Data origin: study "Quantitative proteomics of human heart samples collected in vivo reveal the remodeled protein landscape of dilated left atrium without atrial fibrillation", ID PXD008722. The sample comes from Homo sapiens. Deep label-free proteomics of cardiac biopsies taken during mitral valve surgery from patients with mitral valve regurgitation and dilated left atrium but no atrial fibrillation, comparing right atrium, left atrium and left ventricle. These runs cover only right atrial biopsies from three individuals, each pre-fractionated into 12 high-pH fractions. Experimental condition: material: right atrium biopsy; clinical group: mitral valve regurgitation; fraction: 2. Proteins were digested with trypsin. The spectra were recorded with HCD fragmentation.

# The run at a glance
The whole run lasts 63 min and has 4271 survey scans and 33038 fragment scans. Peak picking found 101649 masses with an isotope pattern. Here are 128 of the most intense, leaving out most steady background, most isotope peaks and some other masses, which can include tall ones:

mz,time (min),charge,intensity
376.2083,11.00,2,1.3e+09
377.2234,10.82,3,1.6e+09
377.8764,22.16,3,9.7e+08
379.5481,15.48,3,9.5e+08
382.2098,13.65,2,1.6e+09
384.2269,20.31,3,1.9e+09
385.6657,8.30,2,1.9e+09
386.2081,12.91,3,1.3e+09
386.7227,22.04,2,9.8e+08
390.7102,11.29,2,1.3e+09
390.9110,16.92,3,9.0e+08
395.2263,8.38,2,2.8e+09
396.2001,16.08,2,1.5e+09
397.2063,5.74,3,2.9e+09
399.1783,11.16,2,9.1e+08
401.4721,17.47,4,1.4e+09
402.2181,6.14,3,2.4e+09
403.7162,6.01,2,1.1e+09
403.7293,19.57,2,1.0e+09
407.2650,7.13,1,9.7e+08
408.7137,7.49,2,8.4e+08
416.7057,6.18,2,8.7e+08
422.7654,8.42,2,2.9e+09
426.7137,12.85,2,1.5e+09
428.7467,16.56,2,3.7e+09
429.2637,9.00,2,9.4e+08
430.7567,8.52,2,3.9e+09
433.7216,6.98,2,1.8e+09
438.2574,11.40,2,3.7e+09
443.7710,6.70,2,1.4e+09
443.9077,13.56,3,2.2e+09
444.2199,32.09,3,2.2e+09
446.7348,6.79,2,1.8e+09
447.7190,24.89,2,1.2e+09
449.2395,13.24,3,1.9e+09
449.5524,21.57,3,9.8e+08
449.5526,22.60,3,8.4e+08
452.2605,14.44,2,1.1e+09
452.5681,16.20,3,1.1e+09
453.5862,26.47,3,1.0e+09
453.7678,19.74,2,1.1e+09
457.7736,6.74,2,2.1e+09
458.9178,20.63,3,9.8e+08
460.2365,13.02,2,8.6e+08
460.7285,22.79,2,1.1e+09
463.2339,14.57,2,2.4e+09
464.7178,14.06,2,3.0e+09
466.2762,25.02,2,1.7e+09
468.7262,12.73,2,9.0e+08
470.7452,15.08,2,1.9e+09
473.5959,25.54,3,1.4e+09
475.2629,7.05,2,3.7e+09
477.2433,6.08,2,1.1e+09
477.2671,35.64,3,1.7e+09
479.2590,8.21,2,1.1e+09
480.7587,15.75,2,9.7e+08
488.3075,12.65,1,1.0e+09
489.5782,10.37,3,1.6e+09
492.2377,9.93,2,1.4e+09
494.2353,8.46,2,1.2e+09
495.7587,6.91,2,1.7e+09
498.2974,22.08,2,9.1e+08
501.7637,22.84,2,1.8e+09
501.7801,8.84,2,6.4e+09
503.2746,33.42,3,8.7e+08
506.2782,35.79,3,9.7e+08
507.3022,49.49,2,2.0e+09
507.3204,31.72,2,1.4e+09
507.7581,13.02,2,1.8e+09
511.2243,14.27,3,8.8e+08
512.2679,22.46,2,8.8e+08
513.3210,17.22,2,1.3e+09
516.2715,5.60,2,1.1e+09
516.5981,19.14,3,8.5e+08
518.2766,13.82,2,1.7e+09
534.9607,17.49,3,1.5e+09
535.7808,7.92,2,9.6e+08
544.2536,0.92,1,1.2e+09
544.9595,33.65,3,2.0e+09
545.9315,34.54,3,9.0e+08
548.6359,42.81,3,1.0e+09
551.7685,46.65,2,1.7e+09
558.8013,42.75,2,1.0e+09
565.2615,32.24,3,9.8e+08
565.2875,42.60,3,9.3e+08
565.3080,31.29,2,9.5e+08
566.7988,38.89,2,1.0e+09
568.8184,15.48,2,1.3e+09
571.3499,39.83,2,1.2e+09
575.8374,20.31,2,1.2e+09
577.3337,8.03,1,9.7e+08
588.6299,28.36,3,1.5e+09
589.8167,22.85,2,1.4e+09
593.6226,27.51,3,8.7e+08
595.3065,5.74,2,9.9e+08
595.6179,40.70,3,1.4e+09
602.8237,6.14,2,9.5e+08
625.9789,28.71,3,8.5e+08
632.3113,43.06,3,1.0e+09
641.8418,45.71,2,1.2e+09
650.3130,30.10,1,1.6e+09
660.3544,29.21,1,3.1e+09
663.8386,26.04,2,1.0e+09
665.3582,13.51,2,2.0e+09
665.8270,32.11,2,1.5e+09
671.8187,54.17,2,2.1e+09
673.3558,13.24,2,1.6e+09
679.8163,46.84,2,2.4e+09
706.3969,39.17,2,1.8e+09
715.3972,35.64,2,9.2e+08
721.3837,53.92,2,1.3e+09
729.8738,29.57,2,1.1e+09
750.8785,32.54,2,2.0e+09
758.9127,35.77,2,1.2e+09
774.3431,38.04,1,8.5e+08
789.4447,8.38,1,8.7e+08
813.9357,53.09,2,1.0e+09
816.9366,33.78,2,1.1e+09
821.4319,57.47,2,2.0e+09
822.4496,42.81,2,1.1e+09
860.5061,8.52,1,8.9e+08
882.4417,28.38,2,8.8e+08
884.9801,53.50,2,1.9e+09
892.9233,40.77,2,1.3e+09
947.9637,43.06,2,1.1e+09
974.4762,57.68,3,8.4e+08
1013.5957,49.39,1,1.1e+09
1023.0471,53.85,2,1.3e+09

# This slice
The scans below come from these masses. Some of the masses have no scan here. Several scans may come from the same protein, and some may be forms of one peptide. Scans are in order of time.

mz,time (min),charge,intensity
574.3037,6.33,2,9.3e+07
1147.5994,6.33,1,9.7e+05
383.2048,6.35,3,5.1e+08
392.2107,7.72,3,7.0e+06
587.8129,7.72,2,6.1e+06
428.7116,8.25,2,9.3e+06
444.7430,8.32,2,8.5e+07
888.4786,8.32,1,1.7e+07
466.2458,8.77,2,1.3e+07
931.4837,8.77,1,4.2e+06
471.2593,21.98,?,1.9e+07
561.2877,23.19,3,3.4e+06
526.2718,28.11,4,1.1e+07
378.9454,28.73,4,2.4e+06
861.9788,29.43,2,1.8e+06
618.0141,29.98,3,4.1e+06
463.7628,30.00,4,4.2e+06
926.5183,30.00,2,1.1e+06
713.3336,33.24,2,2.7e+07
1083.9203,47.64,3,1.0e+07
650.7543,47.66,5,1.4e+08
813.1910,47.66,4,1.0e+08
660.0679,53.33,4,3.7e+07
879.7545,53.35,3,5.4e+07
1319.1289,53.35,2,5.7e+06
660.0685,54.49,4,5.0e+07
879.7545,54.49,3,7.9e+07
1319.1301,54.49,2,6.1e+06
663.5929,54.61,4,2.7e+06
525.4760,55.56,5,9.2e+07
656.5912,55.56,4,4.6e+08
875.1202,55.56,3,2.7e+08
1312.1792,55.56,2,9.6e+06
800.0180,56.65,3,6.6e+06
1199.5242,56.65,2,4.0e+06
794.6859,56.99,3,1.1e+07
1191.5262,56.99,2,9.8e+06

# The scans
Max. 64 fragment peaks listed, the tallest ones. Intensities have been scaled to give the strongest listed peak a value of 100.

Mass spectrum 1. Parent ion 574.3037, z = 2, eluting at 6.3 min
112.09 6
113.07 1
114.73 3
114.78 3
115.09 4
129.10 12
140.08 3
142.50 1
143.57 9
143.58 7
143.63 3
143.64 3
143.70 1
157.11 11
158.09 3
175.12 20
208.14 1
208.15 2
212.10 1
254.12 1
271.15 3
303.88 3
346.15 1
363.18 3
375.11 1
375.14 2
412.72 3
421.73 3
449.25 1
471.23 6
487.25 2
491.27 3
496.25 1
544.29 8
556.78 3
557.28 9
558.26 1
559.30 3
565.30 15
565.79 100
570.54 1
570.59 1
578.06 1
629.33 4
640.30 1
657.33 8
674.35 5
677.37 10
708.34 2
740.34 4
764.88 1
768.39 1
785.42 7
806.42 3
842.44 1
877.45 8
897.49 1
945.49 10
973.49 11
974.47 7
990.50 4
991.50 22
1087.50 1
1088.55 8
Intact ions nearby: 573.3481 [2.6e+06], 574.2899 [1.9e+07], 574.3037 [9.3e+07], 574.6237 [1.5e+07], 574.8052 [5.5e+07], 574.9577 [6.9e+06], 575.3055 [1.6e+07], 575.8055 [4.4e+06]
Ions assigned: 175.12 [y1 +R], 363.18 [y3 +GM], 491.27 [y4 +K], 677.37 [y6 +SV], 806.42 [y7 +E], 877.45 [y8 +A], 991.50 [y9 +N], 496.25 [y9++], 271.15 [b2 +RN], 471.23 [b4 +AE], 558.26 [b5 +S], 657.33 [b6 +V], 785.42 [b7 +K], 842.44 [b8 +G], 421.73 [b8++], 973.49 [b9 +M], 487.25 [b9++], 157.11 [y1-H2O], 158.09 [y1-NH3], 346.15 [y3-NH3], 974.47 [y9-NH3], 254.12 [b2-NH3], 640.30 [b6-NH3], 768.39 [b7-NH3], 412.72 [b8-H2O++], 629.33 [a6], 945.49 [a9], 565.30 [parent-H2O++], 565.79 [parent-NH3++], 112.09 [Imm-R-NH3]
Rank 1: RNAESVKGMR
P(correct): 99%
Source protein: Myosin-6 (MYH6, P13533) (or a close relative)

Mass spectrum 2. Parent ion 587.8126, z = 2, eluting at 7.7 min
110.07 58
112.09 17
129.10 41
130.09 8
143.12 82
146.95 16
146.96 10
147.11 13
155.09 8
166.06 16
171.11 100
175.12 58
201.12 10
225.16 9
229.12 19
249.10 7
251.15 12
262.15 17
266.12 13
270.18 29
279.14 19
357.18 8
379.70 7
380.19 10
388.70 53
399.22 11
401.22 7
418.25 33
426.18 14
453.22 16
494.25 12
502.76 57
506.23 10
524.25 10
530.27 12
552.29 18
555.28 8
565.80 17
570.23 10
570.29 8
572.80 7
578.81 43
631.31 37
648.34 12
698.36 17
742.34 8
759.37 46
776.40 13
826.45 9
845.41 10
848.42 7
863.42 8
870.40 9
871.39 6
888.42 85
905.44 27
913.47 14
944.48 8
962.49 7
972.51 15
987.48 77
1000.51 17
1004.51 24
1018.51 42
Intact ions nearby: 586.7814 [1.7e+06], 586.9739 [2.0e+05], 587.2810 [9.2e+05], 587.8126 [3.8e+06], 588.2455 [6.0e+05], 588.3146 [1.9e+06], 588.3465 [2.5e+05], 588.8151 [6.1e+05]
Ions assigned: 175.12 [y1 +R], 262.15 [y2 +S], 418.25 [y3 +R], 648.34 [y5 +TE], 776.40 [y6 +Q], 388.70 [y6++], 905.44 [y7 +E], 453.22 [y7++], 1004.51 [y8 +V], 502.76 [y8++], 552.29 [y9++ +V], 171.11 [b2 +AV], 270.18 [b3 +V], 399.22 [b4 +E], 913.47 [b8], 1000.51 [b9 +S], 401.22 [y3-NH3], 530.27 [y4-NH3], 631.31 [y5-NH3], 759.37 [y6-NH3], 379.70 [y6-H2O++], 380.19 [y6-NH3++], 888.42 [y7-NH3], 987.48 [y8-NH3], 494.25 [y8-NH3++], 143.12 [a2], 972.51 [a9], 578.81 [parent-H2O++], 201.12 [int. VE-CO], 229.12 [int. VE], 357.18 [int. VEQ], 112.09 [Imm-R-NH3]
Rank 1: AVVEQTERSR
P(correct): 99%
Source protein: Myosin-6 (MYH6, P13533) (or a close relative)

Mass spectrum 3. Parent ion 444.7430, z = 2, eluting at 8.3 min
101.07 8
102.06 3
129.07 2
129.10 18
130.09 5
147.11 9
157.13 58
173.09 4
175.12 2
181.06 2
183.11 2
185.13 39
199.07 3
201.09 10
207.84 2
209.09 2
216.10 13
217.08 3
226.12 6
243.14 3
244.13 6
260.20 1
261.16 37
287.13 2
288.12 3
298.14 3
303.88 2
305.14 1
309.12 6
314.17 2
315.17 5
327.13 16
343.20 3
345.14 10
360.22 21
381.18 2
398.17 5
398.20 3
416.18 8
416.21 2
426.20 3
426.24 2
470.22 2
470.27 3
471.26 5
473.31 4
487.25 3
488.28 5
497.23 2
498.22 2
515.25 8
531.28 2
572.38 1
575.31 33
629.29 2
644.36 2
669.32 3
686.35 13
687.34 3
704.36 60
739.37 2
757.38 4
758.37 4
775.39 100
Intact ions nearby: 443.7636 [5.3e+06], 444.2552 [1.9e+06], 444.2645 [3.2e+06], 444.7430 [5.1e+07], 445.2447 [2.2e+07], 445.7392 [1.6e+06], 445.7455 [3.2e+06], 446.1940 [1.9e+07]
Ions assigned: 147.11 [y1 +K], 261.16 [y2 +N], 360.22 [y3 +V], 488.28 [y4 +Q], 575.31 [y5 +S], 704.36 [y6 +E], 775.39 [y7 +A], 185.13 [b2 +IA], 314.17 [b3 +E], 129.10 [y1-H2O], 130.09 [y1-NH3], 243.14 [y2-H2O], 244.13 [y2-NH3], 343.20 [y3-NH3], 470.27 [y4-H2O], 471.26 [y4-NH3], 686.35 [y6-H2O], 687.34 [y6-NH3], 757.38 [y7-H2O], 758.37 [y7-NH3], 157.13 [a2], 173.09 [int. AE-CO], 199.07 [int. ES-H2O], 201.09 [int. AE], 216.10 [int. SQ], 217.08 [int. ES], 288.12 [int. AES], 315.17 [int. SQV], 327.13 [int. ESQ-H2O], 345.14 [int. ESQ], 416.18 [int. AESQ], 101.07 [Imm-Q], 102.06 [Imm-E]
Rank 1: IAESQVNK
P(correct): 99%
Source protein: Myosin-6 (MYH6, P13533) (or a close relative)

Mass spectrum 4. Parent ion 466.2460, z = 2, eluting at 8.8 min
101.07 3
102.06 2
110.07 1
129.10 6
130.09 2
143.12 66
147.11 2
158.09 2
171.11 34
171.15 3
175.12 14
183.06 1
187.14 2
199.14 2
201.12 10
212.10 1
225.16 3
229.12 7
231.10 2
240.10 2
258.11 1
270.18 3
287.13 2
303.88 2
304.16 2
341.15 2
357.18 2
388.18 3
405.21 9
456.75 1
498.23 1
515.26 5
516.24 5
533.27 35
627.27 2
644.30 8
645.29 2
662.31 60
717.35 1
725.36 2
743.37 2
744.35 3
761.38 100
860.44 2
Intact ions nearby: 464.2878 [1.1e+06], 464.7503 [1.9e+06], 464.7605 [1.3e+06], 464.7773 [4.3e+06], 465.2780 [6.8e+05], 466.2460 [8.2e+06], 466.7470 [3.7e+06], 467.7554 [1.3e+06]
Against scan 2, the neutral mass is about 243.13 Da lighter. Recurring here: scan 2's b2, b3 and y1. Moved by the same mass: that scan's y5 to 405.21 (y3 here), y6 to 533.27 (y4 here), y7 to 662.31 (y5 here), y8 to 761.38 (y6 here).
Ions assigned: 175.12 [y1 +R], 304.16 [y2 +E], 405.21 [y3 +T], 533.27 [y4 +Q], 662.31 [y5 +E], 761.38 [y6 +V], 860.44 [y7 +V], 171.11 [b2 +AV], 270.18 [b3 +V], 158.09 [y1-NH3], 287.13 [y2-NH3], 388.18 [y3-NH3], 515.26 [y4-H2O], 516.24 [y4-NH3], 644.30 [y5-H2O], 645.29 [y5-NH3], 743.37 [y6-H2O], 744.35 [y6-NH3], 143.12 [a2], 171.15 [int. VV-CO], 199.14 [int. VV], 201.12 [int. VE-CO], 229.12 [int. VE], 231.10 [int. TE], 240.10 [int. EQ-H2O], 258.11 [int. EQ], 357.18 [int. VEQ], 101.07 [Imm-Q], 102.06 [Imm-E]
Rank 1: AVVEQTER
P(correct): 99%
Source protein: Myosin-6 (MYH6, P13533) (or a close relative)

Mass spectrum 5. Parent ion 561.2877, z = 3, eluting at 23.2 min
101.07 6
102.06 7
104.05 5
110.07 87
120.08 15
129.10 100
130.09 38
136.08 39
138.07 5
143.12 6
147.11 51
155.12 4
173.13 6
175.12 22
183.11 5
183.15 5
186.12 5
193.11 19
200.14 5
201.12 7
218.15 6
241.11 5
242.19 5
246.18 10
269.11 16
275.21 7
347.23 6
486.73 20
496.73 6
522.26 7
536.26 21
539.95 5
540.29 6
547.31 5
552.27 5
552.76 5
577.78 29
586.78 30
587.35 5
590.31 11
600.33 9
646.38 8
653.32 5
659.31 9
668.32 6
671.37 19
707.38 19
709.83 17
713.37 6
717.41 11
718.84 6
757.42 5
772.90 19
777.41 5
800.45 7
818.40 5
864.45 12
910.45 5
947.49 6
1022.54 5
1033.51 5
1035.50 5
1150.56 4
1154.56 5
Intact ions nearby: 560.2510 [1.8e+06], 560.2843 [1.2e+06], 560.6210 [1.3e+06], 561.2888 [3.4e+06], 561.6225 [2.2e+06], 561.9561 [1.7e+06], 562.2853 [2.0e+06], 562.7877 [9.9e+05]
Ions assigned: 147.11 [y1 +K], 275.21 [y2 +K], 646.38 [y5 +EEL], 717.41 [y6 +A], 200.14 [b2 +KA], 600.33 [b6], 671.37 [b7 +A], 129.10 [y1-H2O], 130.09 [y1-NH3], 183.11 [b2-NH3], 102.06 [Imm-E], 104.05 [Imm-M]
Rank 1: KAITDAAMM(diox)AEELKK
P(correct): 55%
Runners-up: KAITDAAM(diox)MAEELKK (confidence 35%); HMGNRVYNVTYTVK (confidence 5%)
Source protein: Myosin-6 (MYH6, P13533) (or a close relative)

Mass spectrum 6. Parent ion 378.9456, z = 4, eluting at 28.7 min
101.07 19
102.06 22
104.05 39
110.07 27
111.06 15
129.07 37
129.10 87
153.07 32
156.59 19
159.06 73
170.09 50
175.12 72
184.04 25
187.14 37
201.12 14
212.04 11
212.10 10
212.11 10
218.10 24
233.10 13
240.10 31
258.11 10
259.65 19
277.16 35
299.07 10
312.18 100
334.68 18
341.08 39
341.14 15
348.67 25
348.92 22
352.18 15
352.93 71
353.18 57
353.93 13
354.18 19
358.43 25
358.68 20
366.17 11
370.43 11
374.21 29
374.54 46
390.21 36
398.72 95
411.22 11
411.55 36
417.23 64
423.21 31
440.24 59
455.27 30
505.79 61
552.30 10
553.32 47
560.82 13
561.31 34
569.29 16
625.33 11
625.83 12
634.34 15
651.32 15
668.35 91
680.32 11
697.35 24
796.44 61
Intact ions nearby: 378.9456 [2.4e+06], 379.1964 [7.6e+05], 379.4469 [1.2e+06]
Ions assigned: 175.12 [y1 +R], 312.18 [y2 +H], 156.59 [y2++], 440.24 [y3 +Q], 553.32 [y4 +L], 277.16 [y4++], 668.35 [y5 +D], 334.68 [y5++], 796.44 [y6 +K], 398.72 [y6++], 455.27 [y7++ +I], 505.79 [y8++ +T], 634.34 [y10++ +EQ], 423.21 [b7++], 212.11 [y3-NH3++], 651.32 [y5-NH3], 390.21 [y6-NH3++], 560.82 [y9-H2O++], 561.31 [y9-NH3++], 625.33 [y10-H2O++], 218.10 [a2], 240.10 [int. EQ-H2O], 258.11 [int. EQ], 101.07 [Imm-Q], 102.06 [Imm-E], 104.05 [Imm-M], 110.07 [Imm-H], 625.83 [y10-H2O++ isotope]
Rank 1: NMEQTIKDLQHR
P(correct): 99%
Source protein: Myosin-6 (MYH6, P13533) (or a close relative)

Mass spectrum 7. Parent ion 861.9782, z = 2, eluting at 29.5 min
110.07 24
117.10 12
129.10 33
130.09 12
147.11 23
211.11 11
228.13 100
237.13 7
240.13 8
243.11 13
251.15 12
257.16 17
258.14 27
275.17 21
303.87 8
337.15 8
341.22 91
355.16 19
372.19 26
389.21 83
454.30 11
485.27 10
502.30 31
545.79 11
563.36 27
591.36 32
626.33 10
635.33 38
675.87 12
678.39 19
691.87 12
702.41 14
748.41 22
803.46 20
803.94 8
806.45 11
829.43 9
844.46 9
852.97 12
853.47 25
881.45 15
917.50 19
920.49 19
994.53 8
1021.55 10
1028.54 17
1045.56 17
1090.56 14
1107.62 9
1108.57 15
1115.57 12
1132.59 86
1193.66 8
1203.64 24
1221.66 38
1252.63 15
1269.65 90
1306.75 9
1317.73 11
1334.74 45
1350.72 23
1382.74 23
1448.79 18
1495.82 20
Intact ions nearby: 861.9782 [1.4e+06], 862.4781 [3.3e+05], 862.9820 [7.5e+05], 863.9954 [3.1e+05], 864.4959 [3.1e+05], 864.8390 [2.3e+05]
Ions assigned: 147.11 [y1 +K], 275.17 [y2 +Q], 389.21 [y3 +N], 502.30 [y4 +I], 702.41 [y6 +SL], 803.46 [y7 +T], 917.50 [y8 +N], 1045.56 [y9 +Q], 1132.59 [y10 +S], 1269.65 [y11 +H], 635.33 [y11++], 1382.74 [y12 +L], 691.87 [y12++], 1495.82 [y13 +L], 748.41 [y13++], 228.13 [b2 +VQ], 341.22 [b3 +L], 454.30 [b4 +L], 591.36 [b5 +H], 678.39 [b6 +S], 806.45 [b7 +Q], 920.49 [b8 +N], 1021.55 [b9 +T], 1108.57 [b10 +S], 1221.66 [b11 +L], 1334.74 [b12 +I], 1448.79 [b13 +N], 129.10 [y1-H2O], 130.09 [y1-NH3], 257.16 [y2-H2O], 258.14 [y2-NH3], 372.19 [y3-NH3], 485.27 [y4-NH3], 1028.54 [y9-NH3], 1115.57 [y10-NH3], 1252.63 [y11-NH3], 626.33 [y11-H2O++], 803.94 [y14-NH3++], 211.11 [b2-NH3], 1090.56 [b10-H2O], 545.79 [b10-H2O++], 1203.64 [b11-H2O], 563.36 [a5], 1193.66 [a11], 1306.75 [a12], 852.97 [parent-H2O++], 853.47 [parent-NH3++], 243.11 [int. QN], 251.15 [int. LH], 110.07 [Imm-H]
Rank 1: VQLLHSQNTSLINQK
P(correct): 99%
Source protein: Myosin-6 (MYH6, P13533) (or a close relative)

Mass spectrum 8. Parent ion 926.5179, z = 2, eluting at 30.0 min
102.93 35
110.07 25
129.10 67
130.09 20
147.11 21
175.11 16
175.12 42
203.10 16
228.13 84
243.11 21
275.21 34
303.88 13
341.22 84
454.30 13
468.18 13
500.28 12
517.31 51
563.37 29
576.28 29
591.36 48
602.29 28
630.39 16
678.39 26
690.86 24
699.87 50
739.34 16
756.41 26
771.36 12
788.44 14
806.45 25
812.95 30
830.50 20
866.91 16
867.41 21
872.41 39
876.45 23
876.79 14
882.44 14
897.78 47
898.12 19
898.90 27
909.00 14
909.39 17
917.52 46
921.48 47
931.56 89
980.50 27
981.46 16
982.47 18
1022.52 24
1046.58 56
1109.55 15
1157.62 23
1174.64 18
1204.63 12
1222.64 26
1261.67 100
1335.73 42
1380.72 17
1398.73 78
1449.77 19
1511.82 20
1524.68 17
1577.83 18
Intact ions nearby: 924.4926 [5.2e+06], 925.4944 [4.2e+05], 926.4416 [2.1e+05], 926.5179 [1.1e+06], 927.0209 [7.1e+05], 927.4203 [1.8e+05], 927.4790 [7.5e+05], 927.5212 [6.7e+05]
Against scan 7, this peptide measures about 129.08 Da heavier. The peaks in common include that scan's b2, b3, b4, b5, b6, b7 and y1. Moved by the same mass, divided by the ion's charge: that scan's y8 to 1046.58 (y9 here), y9 to 1174.64 (y10 here), y10 to 1261.67 (y11 here), y11 to 1398.73 (y12 here), y11++ to 699.87 (y12++ here).
Ions assigned: 147.11 [y1 +K], 275.21 [y2 +K], 517.31 [y4 +NQ], 630.39 [y5 +I], 830.50 [y7 +SL], 931.56 [y8 +T], 1046.58 [y9 +N(deam)], 1174.64 [y10 +Q], 1261.67 [y11 +S], 1398.73 [y12 +H], 699.87 [y12++], 1511.82 [y13 +L], 756.41 [y13++], 812.95 [y14++ +L], 228.13 [b2 +VQ], 341.22 [b3 +L], 454.30 [b4 +L], 591.36 [b5 +H], 678.39 [b6 +S], 806.45 [b7 +Q], 921.48 [b8 +N(deam)], 1022.52 [b9 +T], 1109.55 [b10 +S], 1222.64 [b11 +L], 1335.73 [b12 +I], 1449.77 [b13 +N], 1577.83 [b14 +Q], 129.10 [y1-H2O], 130.09 [y1-NH3], 500.28 [y4-NH3], 1157.62 [y10-NH3], 1380.72 [y12-H2O], 690.86 [y12-H2O++], 788.44 [b7-H2O], 1204.63 [b11-H2O], 563.37 [a5], 917.52 [parent-H2O++], 243.11 [int. NQ], 468.18 [int. HSQN(deam)], 110.07 [Imm-H]
Rank 1: VQLLHSQN(deam)TSLINQKK
P(correct): 99%
Source protein: Myosin-6 (MYH6, P13533) (or a close relative)

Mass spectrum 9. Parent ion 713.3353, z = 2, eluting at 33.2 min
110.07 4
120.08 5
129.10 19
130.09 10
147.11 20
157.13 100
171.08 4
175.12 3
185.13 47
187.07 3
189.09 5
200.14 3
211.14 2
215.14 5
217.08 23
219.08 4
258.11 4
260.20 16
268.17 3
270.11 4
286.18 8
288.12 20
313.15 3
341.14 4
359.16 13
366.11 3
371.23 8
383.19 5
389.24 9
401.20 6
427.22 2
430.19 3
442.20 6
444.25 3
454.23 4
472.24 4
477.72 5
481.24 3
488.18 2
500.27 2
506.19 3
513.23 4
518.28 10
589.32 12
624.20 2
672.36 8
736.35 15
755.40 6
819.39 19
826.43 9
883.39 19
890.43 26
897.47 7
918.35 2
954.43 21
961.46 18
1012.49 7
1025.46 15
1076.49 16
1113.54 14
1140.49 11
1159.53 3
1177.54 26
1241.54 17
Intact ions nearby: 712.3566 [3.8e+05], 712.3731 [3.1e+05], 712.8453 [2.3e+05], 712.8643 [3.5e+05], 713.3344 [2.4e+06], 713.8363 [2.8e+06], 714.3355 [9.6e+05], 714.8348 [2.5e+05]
Ions assigned: 147.11 [y1 +K], 260.20 [y2 +L], 389.24 [y3 +E], 518.28 [y4 +E], 589.32 [y5 +A], 736.35 [y6 +M(ox)], 883.39 [y7 +M(ox)], 442.20 [y7++], 954.43 [y8 +A], 477.72 [y8++], 1025.46 [y9 +A], 513.23 [y9++], 1140.49 [y10 +D], 1241.54 [y11 +T], 185.13 [b2 +AI], 286.18 [b3 +T], 401.20 [b4 +D], 472.24 [b5 +A], 129.10 [y1-H2O], 130.09 [y1-NH3], 371.23 [y3-H2O], 500.27 [y4-H2O], 672.36 [y6-CH4SO], 819.39 [y7-CH4SO], 890.43 [y8-CH4SO], 961.46 [y9-CH4SO], 481.24 [y9-CH4SO++], 1076.49 [y10-CH4SO], 1177.54 [y11-CH4SO], 268.17 [b3-H2O], 383.19 [b4-H2O], 454.23 [b5-H2O], 157.13 [a2], 444.25 [a5], 187.07 [int. DA], 189.09 [int. TD-CO], 215.14 [int. IT], 217.08 [int. TD], 219.08 [int. AM(ox)], 258.11 [int. DAA], 270.11 [int. TDA-H2O], 288.12 [int. TDA], 359.16 [int. TDAA], 366.11 [int. AM(ox)M(ox)]
Rank 1: AITDAAM(ox)M(ox)AEELK
P(correct): 99%
Source protein: Myosin-6 (MYH6, P13533) (or a close relative)

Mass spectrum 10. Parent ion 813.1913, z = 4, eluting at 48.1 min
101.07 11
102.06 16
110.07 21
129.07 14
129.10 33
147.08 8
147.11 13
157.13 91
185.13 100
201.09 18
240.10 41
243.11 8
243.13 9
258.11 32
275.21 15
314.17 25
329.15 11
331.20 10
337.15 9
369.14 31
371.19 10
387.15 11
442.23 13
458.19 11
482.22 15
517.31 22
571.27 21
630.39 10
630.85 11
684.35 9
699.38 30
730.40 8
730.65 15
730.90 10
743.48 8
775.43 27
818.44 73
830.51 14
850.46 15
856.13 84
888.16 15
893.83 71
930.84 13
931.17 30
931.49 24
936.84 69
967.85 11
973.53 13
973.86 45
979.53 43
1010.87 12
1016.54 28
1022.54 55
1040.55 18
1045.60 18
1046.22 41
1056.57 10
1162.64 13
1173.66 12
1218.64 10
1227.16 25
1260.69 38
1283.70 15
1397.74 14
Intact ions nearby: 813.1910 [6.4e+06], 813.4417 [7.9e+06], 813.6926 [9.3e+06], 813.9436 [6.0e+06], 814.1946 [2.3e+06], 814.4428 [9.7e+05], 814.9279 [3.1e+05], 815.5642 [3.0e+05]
Compared with scan 8, the neutral mass is about 1397.71 Da heavier. The peaks in common include scan 8's y1, y2, y4, y5 and y7.
Ions assigned: 147.11 [y1 +K], 275.21 [y2 +K], 517.31 [y4 +NQ], 630.39 [y5 +I], 743.48 [y6 +L], 830.51 [y7 +S], 1045.60 [y9 +NT], 1173.66 [y10 +Q], 1260.69 [y11 +S], 630.85 [y11++], 1397.74 [y12 +H], 699.38 [y12++], 1162.64 [y20++], 775.43 [y20+++], 1227.16 [y21++ +E], 818.44 [y21+++], 1283.70 [y22++ +I], 856.13 [y22+++], 893.83 [y23+++ +L], 936.84 [y24+++ +E], 979.53 [y25+++ +Q], 1022.54 [y26+++ +E], 1046.22 [y27+++ +A], 185.13 [b2 +LA], 314.17 [b3 +E], 442.23 [b4 +Q], 571.27 [b5 +E], 684.35 [b6 +L], 129.10 [y1-H2O], 1218.64 [y21-NH3++], 157.13 [a2], 201.09 [int. AE], 240.10 [int. EQ-H2O], 243.11 [int. QN], 243.13 [int. EL], 258.11 [int. EQ], 329.15 [int. AEQ], 369.14 [int. EQE-H2O], 371.19 [int. QEL], 387.15 [int. EQE], 458.19 [int. AEQE], 101.07 [Imm-Q], 102.06 [Imm-E], 110.07 [Imm-H]
Rank 1: LAEQELIETSERVQLLHSQNTSLINQKK
P(correct): 99%
Source protein: Myosin-6 (MYH6, P13533) (or a close relative)

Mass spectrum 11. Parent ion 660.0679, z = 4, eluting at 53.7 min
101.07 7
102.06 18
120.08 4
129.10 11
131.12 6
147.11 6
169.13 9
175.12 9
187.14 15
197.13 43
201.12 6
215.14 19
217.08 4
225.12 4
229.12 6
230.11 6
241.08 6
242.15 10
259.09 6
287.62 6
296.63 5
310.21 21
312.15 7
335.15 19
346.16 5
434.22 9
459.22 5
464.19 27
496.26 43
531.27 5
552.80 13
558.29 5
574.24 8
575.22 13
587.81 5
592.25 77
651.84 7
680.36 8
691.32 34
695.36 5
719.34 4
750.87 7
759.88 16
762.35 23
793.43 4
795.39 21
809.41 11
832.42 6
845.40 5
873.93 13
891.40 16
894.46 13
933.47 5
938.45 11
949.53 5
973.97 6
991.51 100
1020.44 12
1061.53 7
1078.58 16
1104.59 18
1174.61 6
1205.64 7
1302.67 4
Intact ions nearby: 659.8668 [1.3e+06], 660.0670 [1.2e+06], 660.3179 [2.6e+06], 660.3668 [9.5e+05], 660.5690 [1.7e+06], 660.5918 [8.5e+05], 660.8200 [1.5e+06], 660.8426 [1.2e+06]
Ions assigned: 175.12 [y1 +R], 335.15 [y2 +C(cam)], 464.19 [y3 +E], 592.25 [y4 +Q], 296.63 [y4++], 691.32 [y5 +V], 346.16 [y5++], 762.35 [y6 +A], 891.40 [y7 +E], 1020.44 [y8 +E], 129.10 [b2++ +KK], 719.34 [b6], 832.42 [b7 +L], 933.47 [b8 +T], 1061.53 [b9 +Q], 531.27 [b9++], 1174.61 [b10 +L], 587.81 [b10++], 1302.67 [b11 +Q], 651.84 [b11++], 695.36 [b12++ +S], 759.88 [b13++ +E], 809.41 [b14++ +V], 873.93 [b15++ +E], 938.45 [b16++ +E], 973.97 [b17++ +A], 574.24 [y4-H2O], 575.22 [y4-NH3], 287.62 [y4-H2O++], 750.87 [b13-H2O++], 201.12 [int. DL-CO], 217.08 [int. ES], 229.12 [int. DL], 230.11 [int. TQ], 241.08 [int. EE-H2O], 242.15 [int. QL], 259.09 [int. EE], 101.07 [Imm-Q], 102.06 [Imm-E]
Rank 1: KKMESDLTQLQSEVEEAVQEC(cam)R
P(correct): 99%
Source protein: Myosin-6 (MYH6, P13533)
Likely co-fragmented peptide: ITLPVDFVTADK (2+), giving 147.11 [y1], 215.14 [b2], 434.22 [y4], 680.36 [y6], 795.39 [y7], 894.46 [y8], 991.51 [y9], 1104.59 [y10], 1205.64 [y11]

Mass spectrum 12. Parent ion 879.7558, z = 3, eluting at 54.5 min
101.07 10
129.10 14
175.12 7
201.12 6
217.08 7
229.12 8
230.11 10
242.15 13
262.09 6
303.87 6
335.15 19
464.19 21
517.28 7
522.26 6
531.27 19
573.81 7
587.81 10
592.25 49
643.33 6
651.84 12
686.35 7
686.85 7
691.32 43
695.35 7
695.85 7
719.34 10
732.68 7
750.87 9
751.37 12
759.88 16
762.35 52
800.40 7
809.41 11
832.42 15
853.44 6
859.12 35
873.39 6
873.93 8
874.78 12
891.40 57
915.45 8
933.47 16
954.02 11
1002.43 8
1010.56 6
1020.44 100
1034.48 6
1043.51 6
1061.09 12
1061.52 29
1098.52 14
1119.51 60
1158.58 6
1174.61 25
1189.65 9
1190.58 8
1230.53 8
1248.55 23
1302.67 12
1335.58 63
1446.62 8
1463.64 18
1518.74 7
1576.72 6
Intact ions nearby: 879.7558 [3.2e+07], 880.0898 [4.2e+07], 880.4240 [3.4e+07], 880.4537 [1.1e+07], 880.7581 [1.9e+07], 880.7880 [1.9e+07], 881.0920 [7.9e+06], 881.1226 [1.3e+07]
Same neutral mass as scan 11, in a different charge state. Recurring here: scan 11's y1, y2, y3, y4, y5, y6, y7 and y8.
Ions assigned: 175.12 [y1 +R], 335.15 [y2 +C(cam)], 464.19 [y3 +E], 592.25 [y4 +Q], 691.32 [y5 +V], 762.35 [y6 +A], 891.40 [y7 +E], 1020.44 [y8 +E], 1119.51 [y9 +V], 1248.55 [y10 +E], 1335.58 [y11 +S], 1463.64 [y12 +Q], 1576.72 [y13 +L], 129.10 [b2++ +KK], 517.28 [b4 +ME], 719.34 [b6 +SD], 832.42 [b7 +L], 933.47 [b8 +T], 1061.52 [b9 +Q], 531.27 [b9++], 1174.61 [b10 +L], 587.81 [b10++], 1302.67 [b11 +Q], 651.84 [b11++], 695.35 [b12++ +S], 1518.74 [b13 +E], 759.88 [b13++], 809.41 [b14++ +V], 873.93 [b15++ +E], 873.39 [y7-H2O], 1002.43 [y8-H2O], 1230.53 [y10-H2O], 1446.62 [y12-NH3], 915.45 [b8-H2O], 1043.51 [b9-H2O], 522.26 [b9-H2O++], 643.33 [b11-NH3++], 686.35 [b12-H2O++], 686.85 [b12-NH3++], 750.87 [b13-H2O++], 751.37 [b13-NH3++], 800.40 [b14-H2O++], 201.12 [int. DL-CO], 217.08 [int. ES], 229.12 [int. DL], 230.11 [int. TQ], 242.15 [int. QL], 101.07 [Imm-Q], 695.85 [b12++ isotope]
Rank 1: KKMESDLTQLQSEVEEAVQEC(cam)R
P(correct): 99%
Source protein: Myosin-6 (MYH6, P13533)

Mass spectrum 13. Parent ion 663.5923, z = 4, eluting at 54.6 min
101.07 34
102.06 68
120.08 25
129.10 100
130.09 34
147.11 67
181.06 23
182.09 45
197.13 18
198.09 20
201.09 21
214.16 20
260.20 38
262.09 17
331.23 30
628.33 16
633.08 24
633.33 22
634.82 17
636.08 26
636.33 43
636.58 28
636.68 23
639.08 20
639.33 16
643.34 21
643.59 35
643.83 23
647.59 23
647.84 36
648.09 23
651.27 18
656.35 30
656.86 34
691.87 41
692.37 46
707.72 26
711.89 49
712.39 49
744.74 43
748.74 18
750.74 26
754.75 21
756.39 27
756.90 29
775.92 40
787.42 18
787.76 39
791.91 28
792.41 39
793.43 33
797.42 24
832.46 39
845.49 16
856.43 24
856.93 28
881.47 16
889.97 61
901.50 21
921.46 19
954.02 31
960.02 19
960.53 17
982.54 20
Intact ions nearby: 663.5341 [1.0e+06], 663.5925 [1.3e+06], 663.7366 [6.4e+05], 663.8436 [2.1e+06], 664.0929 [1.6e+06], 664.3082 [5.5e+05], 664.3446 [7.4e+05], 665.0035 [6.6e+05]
Ions assigned: 147.11 [y1 +K], 260.20 [y2 +L], 331.23 [y3 +A], 901.50 [y8], 711.89 [y12++], 775.92 [y13++ +Q], 832.46 [y14++ +L], 889.97 [y15++ +D], 954.02 [y16++ +K], 707.72 [y18+++ +TI], 793.43 [y20+++ +EQ], 129.10 [y1-H2O], 130.09 [y1-NH3], 881.47 [y15-NH3++], 101.07 [Imm-Q], 102.06 [Imm-E], 712.39 [y12++ isotope]
Rank 1: (fo)-NMEQTIKDLQHRLDEAEQIALK
P(correct): 65%
Source protein: Myosin-6 (MYH6, P13533) (or a close relative), if the peptide is right

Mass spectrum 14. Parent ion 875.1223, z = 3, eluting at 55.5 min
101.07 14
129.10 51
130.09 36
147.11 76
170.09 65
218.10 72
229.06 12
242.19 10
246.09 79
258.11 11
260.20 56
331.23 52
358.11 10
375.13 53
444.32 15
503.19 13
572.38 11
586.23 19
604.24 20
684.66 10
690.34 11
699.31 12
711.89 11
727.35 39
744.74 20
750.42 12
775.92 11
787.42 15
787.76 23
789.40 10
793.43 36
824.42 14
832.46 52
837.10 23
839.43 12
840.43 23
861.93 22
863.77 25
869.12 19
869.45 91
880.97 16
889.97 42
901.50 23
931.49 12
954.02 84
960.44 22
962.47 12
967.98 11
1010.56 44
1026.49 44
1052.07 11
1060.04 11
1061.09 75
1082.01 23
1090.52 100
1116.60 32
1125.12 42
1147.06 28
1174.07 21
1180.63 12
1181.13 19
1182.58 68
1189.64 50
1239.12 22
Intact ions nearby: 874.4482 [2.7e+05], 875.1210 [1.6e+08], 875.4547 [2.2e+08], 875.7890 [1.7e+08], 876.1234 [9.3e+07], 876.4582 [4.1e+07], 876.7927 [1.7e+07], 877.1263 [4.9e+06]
Compared with scan 6, this peptide measures about 1110.59 Da heavier. Shifted by that mass, divided by the ion's charge: scan 6's y2++ to 711.89 (y12++ here), y4++ to 832.46 (y14++ here), y5++ to 889.97 (y15++ here), y6++ to 954.02 (y16++ here), y7++ to 1010.56 (y17++ here).
Ions assigned: 147.11 [y1 +K], 260.20 [y2 +L], 331.23 [y3 +A], 444.32 [y4 +I], 572.38 [y5 +Q], 901.50 [y8 +EAE], 711.89 [y12++], 775.92 [y13++ +Q], 832.46 [y14++ +L], 889.97 [y15++ +D], 954.02 [y16++ +K], 1010.56 [y17++ +I], 1061.09 [y18++ +T], 1125.12 [y19++ +Q], 1189.64 [y20++ +E], 793.43 [y20+++], 837.10 [y21+++ +M], 246.09 [b2 +NM], 375.13 [b3 +E], 503.19 [b4 +Q], 604.24 [b5 +T], 960.44 [b8 +IKD], 861.93 [b14++], 1026.49 [b17++ +EAE], 1090.52 [b18++ +Q], 1147.06 [b19++ +I], 1182.58 [b20++ +A], 1239.12 [b21++ +L], 129.10 [y1-H2O], 130.09 [y1-NH3], 242.19 [y2-H2O], 880.97 [y15-H2O++], 1116.60 [y19-NH3++], 1180.63 [y20-H2O++], 1181.13 [y20-NH3++], 229.06 [b2-NH3], 358.11 [b3-NH3], 586.23 [b5-H2O], 699.31 [b6-H2O], 1082.01 [b18-NH3++], 1174.07 [b20-NH3++], 218.10 [a2], 869.12 [parent-H2O+++], 869.45 [parent-NH3+++], 258.11 [int. EQ], 101.07 [Imm-Q]
Rank 1: NMEQTIKDLQHRLDEAEQIALK
P(correct): 99%
Source protein: Myosin-6 (MYH6, P13533) (or a close relative)

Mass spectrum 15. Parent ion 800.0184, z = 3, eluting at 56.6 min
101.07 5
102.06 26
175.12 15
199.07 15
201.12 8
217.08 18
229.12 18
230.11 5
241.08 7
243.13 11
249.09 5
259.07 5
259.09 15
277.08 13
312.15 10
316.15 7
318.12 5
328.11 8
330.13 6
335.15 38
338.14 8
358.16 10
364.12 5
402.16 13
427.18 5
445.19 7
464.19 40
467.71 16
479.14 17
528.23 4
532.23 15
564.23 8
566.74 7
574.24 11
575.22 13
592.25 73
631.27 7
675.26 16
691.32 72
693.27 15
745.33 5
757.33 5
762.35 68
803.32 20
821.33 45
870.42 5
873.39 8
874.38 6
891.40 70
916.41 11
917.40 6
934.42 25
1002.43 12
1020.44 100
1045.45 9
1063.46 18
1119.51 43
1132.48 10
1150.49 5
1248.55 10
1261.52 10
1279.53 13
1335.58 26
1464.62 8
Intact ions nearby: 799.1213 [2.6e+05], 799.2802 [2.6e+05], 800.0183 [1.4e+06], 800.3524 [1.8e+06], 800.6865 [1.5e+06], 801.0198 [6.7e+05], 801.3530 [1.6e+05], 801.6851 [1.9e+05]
Against scan 11, the neutral mass is about 239.21 Da lighter. Recurring here: scan 11's y1, y2, y3, y4, y5, y6, y7 and y8. Moved by the same mass: that scan's b11 to 1063.46 (b9 here).
Ions assigned: 175.12 [y1 +R], 335.15 [y2 +C(cam)], 464.19 [y3 +E], 592.25 [y4 +Q], 691.32 [y5 +V], 762.35 [y6 +A], 891.40 [y7 +E], 1020.44 [y8 +E], 1119.51 [y9 +V], 1248.55 [y10 +E], 1335.58 [y11 +S], 1464.62 [y12 +Q(deam)], 277.08 [b2 +M(ox)E], 364.12 [b3 +S], 479.14 [b4 +D], 693.27 [b6 +LT], 821.33 [b7 +Q], 934.42 [b8 +L], 1063.46 [b9 +Q(deam)], 1150.49 [b10 +S], 1279.53 [b11 +E], 318.12 [y2-NH3], 574.24 [y4-H2O], 575.22 [y4-NH3], 745.33 [y6-NH3], 873.39 [y7-H2O], 874.38 [y7-NH3], 1002.43 [y8-H2O], 259.07 [b2-H2O], 528.23 [b5-CH4SO], 675.26 [b6-H2O], 757.33 [b7-CH4SO], 803.32 [b7-H2O], 870.42 [b8-CH4SO], 916.41 [b8-H2O], 1045.45 [b9-H2O], 1132.48 [b10-H2O], 1261.52 [b11-H2O], 249.09 [a2], 199.07 [int. ES-H2O], 201.12 [int. DL-CO], 217.08 [int. ES], 229.12 [int. DL], 230.11 [int. TQ], 241.08 [int. EE-H2O], 243.13 [int. LQ(deam)], 259.09 [int. EE], 316.15 [int. SDL], 330.13 [int. EEA], 358.16 [int. EVE], 445.19 [int. ESDL], 101.07 [Imm-Q], 102.06 [Imm-E]
Rank 1: M(ox)ESDLTQLQ(deam)SEVEEAVQEC(cam)R
P(correct): 99%
Source protein: Myosin-6 (MYH6, P13533)

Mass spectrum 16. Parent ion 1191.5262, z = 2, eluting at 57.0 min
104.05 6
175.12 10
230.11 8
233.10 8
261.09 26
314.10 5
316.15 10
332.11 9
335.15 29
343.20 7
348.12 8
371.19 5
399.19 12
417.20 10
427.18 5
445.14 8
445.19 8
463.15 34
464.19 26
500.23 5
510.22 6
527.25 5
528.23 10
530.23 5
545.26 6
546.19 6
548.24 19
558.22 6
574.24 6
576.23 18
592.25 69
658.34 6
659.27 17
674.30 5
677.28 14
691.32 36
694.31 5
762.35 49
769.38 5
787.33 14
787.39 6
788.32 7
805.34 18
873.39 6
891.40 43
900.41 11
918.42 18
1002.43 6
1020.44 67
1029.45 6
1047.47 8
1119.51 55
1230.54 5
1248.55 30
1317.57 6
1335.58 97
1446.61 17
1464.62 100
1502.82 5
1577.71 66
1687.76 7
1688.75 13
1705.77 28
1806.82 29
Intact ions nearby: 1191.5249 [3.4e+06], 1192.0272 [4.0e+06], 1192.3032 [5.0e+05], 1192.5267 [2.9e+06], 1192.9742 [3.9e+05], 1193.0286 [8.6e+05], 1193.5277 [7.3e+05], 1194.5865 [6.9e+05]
Relative to scan 15, the neutral mass is about 16.00 Da lighter. Recurring here: that scan's y5, y6, y7, y8, y9, y10, y11 and y12. Shifted by that mass: that scan's b2 to 261.09, b3 to 348.12, b4 to 463.15, b6 to 677.28, b7 to 805.34.
Ions assigned: 175.12 [y1 +R], 335.15 [y2 +C(cam)], 464.19 [y3 +E], 592.25 [y4 +Q], 691.32 [y5 +V], 762.35 [y6 +A], 891.40 [y7 +E], 1020.44 [y8 +E], 1119.51 [y9 +V], 1248.55 [y10 +E], 1335.58 [y11 +S], 1464.62 [y12 +Q(deam)], 1577.71 [y13 +L], 1705.77 [y14 +Q], 1806.82 [y15 +T], 261.09 [b2 +ME], 348.12 [b3 +S], 463.15 [b4 +D], 576.23 [b5 +L], 677.28 [b6 +T], 805.34 [b7 +Q], 918.42 [b8 +L], 1047.47 [b9 +Q(deam)], 574.24 [y4-H2O], 674.30 [y5-NH3], 873.39 [y7-H2O], 1002.43 [y8-H2O], 1230.54 [y10-H2O], 1317.57 [y11-H2O], 1446.61 [y12-H2O], 1687.76 [y14-H2O], 1688.75 [y14-NH3], 445.14 [b4-H2O], 558.22 [b5-H2O], 659.27 [b6-H2O], 787.33 [b7-H2O], 788.32 [b7-NH3], 900.41 [b8-H2O], 1029.45 [b9-H2O], 233.10 [a2], 548.24 [a5], 230.11 [int. TQ], 314.10 [int. ESD-H2O], 316.15 [int. SDL], 332.11 [int. ESD], 343.20 [int. LTQ], 371.19 [int. QLQ(deam)], 417.20 [int. SDLT], 445.19 [int. ESDL], 104.05 [Imm-M]
Rank 1: MESDLTQLQ(deam)SEVEEAVQEC(cam)R
P(correct): 99%
Source protein: Myosin-6 (MYH6, P13533)

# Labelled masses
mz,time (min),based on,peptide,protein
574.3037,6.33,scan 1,RNAESVKGMR,MYH6 (or a close relative)
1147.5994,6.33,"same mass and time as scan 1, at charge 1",RNAESVKGMR,MYH6 (or a close relative)
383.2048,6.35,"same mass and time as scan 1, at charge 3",RNAESVKGMR,MYH6 (or a close relative)
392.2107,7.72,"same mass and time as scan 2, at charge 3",AVVEQTERSR,MYH6 (or a close relative)
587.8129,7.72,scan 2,AVVEQTERSR,MYH6 (or a close relative)
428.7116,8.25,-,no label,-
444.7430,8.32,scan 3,IAESQVNK,MYH6 (or a close relative)
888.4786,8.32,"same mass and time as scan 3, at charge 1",IAESQVNK,MYH6 (or a close relative)
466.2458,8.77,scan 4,AVVEQTER,MYH6 (or a close relative)
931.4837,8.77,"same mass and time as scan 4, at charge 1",AVVEQTER,MYH6 (or a close relative)
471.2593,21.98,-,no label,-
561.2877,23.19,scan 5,KAITDAAMM(diox)AEELKK (modification uncertain),MYH6 (or a close relative)
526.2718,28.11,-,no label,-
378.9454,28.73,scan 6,NMEQTIKDLQHR,MYH6 (or a close relative)
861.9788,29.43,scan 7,VQLLHSQNTSLINQK,MYH6 (or a close relative)
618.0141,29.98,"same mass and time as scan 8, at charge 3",VQLLHSQN(deam)TSLINQKK,MYH6 (or a close relative)
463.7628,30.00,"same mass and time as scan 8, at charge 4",VQLLHSQN(deam)TSLINQKK,MYH6 (or a close relative)
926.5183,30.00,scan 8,VQLLHSQN(deam)TSLINQKK,MYH6 (or a close relative)
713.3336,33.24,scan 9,AITDAAM(ox)M(ox)AEELK,MYH6 (or a close relative)
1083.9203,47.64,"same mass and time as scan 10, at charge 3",LAEQELIETSERVQLLHSQNTSLINQKK,MYH6 (or a close relative)
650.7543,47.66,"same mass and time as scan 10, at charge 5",LAEQELIETSERVQLLHSQNTSLINQKK,MYH6 (or a close relative)
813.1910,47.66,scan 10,LAEQELIETSERVQLLHSQNTSLINQKK,MYH6 (or a close relative)
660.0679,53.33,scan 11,KKMESDLTQLQSEVEEAVQEC(cam)R,MYH6
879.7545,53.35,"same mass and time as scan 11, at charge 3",KKMESDLTQLQSEVEEAVQEC(cam)R,MYH6
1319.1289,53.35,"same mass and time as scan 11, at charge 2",KKMESDLTQLQSEVEEAVQEC(cam)R,MYH6
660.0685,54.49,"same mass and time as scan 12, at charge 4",KKMESDLTQLQSEVEEAVQEC(cam)R,MYH6
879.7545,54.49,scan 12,KKMESDLTQLQSEVEEAVQEC(cam)R,MYH6
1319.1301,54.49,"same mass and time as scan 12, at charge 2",KKMESDLTQLQSEVEEAVQEC(cam)R,MYH6
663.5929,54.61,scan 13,(fo)-NMEQTIKDLQHRLDEAEQIALK (uncertain),"MYH6 (or a close relative), if the peptide is right"
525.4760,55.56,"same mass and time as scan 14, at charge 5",NMEQTIKDLQHRLDEAEQIALK,MYH6 (or a close relative)
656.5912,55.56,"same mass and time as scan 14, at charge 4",NMEQTIKDLQHRLDEAEQIALK,MYH6 (or a close relative)
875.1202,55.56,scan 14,NMEQTIKDLQHRLDEAEQIALK,MYH6 (or a close relative)
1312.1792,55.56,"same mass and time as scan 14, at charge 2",NMEQTIKDLQHRLDEAEQIALK,MYH6 (or a close relative)
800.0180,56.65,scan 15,M(ox)ESDLTQLQ(deam)SEVEEAVQEC(cam)R,MYH6
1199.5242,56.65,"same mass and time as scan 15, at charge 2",M(ox)ESDLTQLQ(deam)SEVEEAVQEC(cam)R,MYH6
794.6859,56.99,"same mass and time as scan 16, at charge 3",MESDLTQLQ(deam)SEVEEAVQEC(cam)R,MYH6
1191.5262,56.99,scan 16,MESDLTQLQ(deam)SEVEEAVQEC(cam)R,MYH6

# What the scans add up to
- Scans 1, 2, 3, 4, 5, 6, 7, 8, 9, 10, 11, 12, 14, 15 and 16: 13 peptides of Myosin-6 (MYH6, P13533). These scans cover residues 1692-1701, 1703-1751, 1759-1773, 1787-1808, 1834-1843 and 1914-1921 of its 1939 residues. 11 of the peptides could also come from a close relative. Scan 13 may belong here too.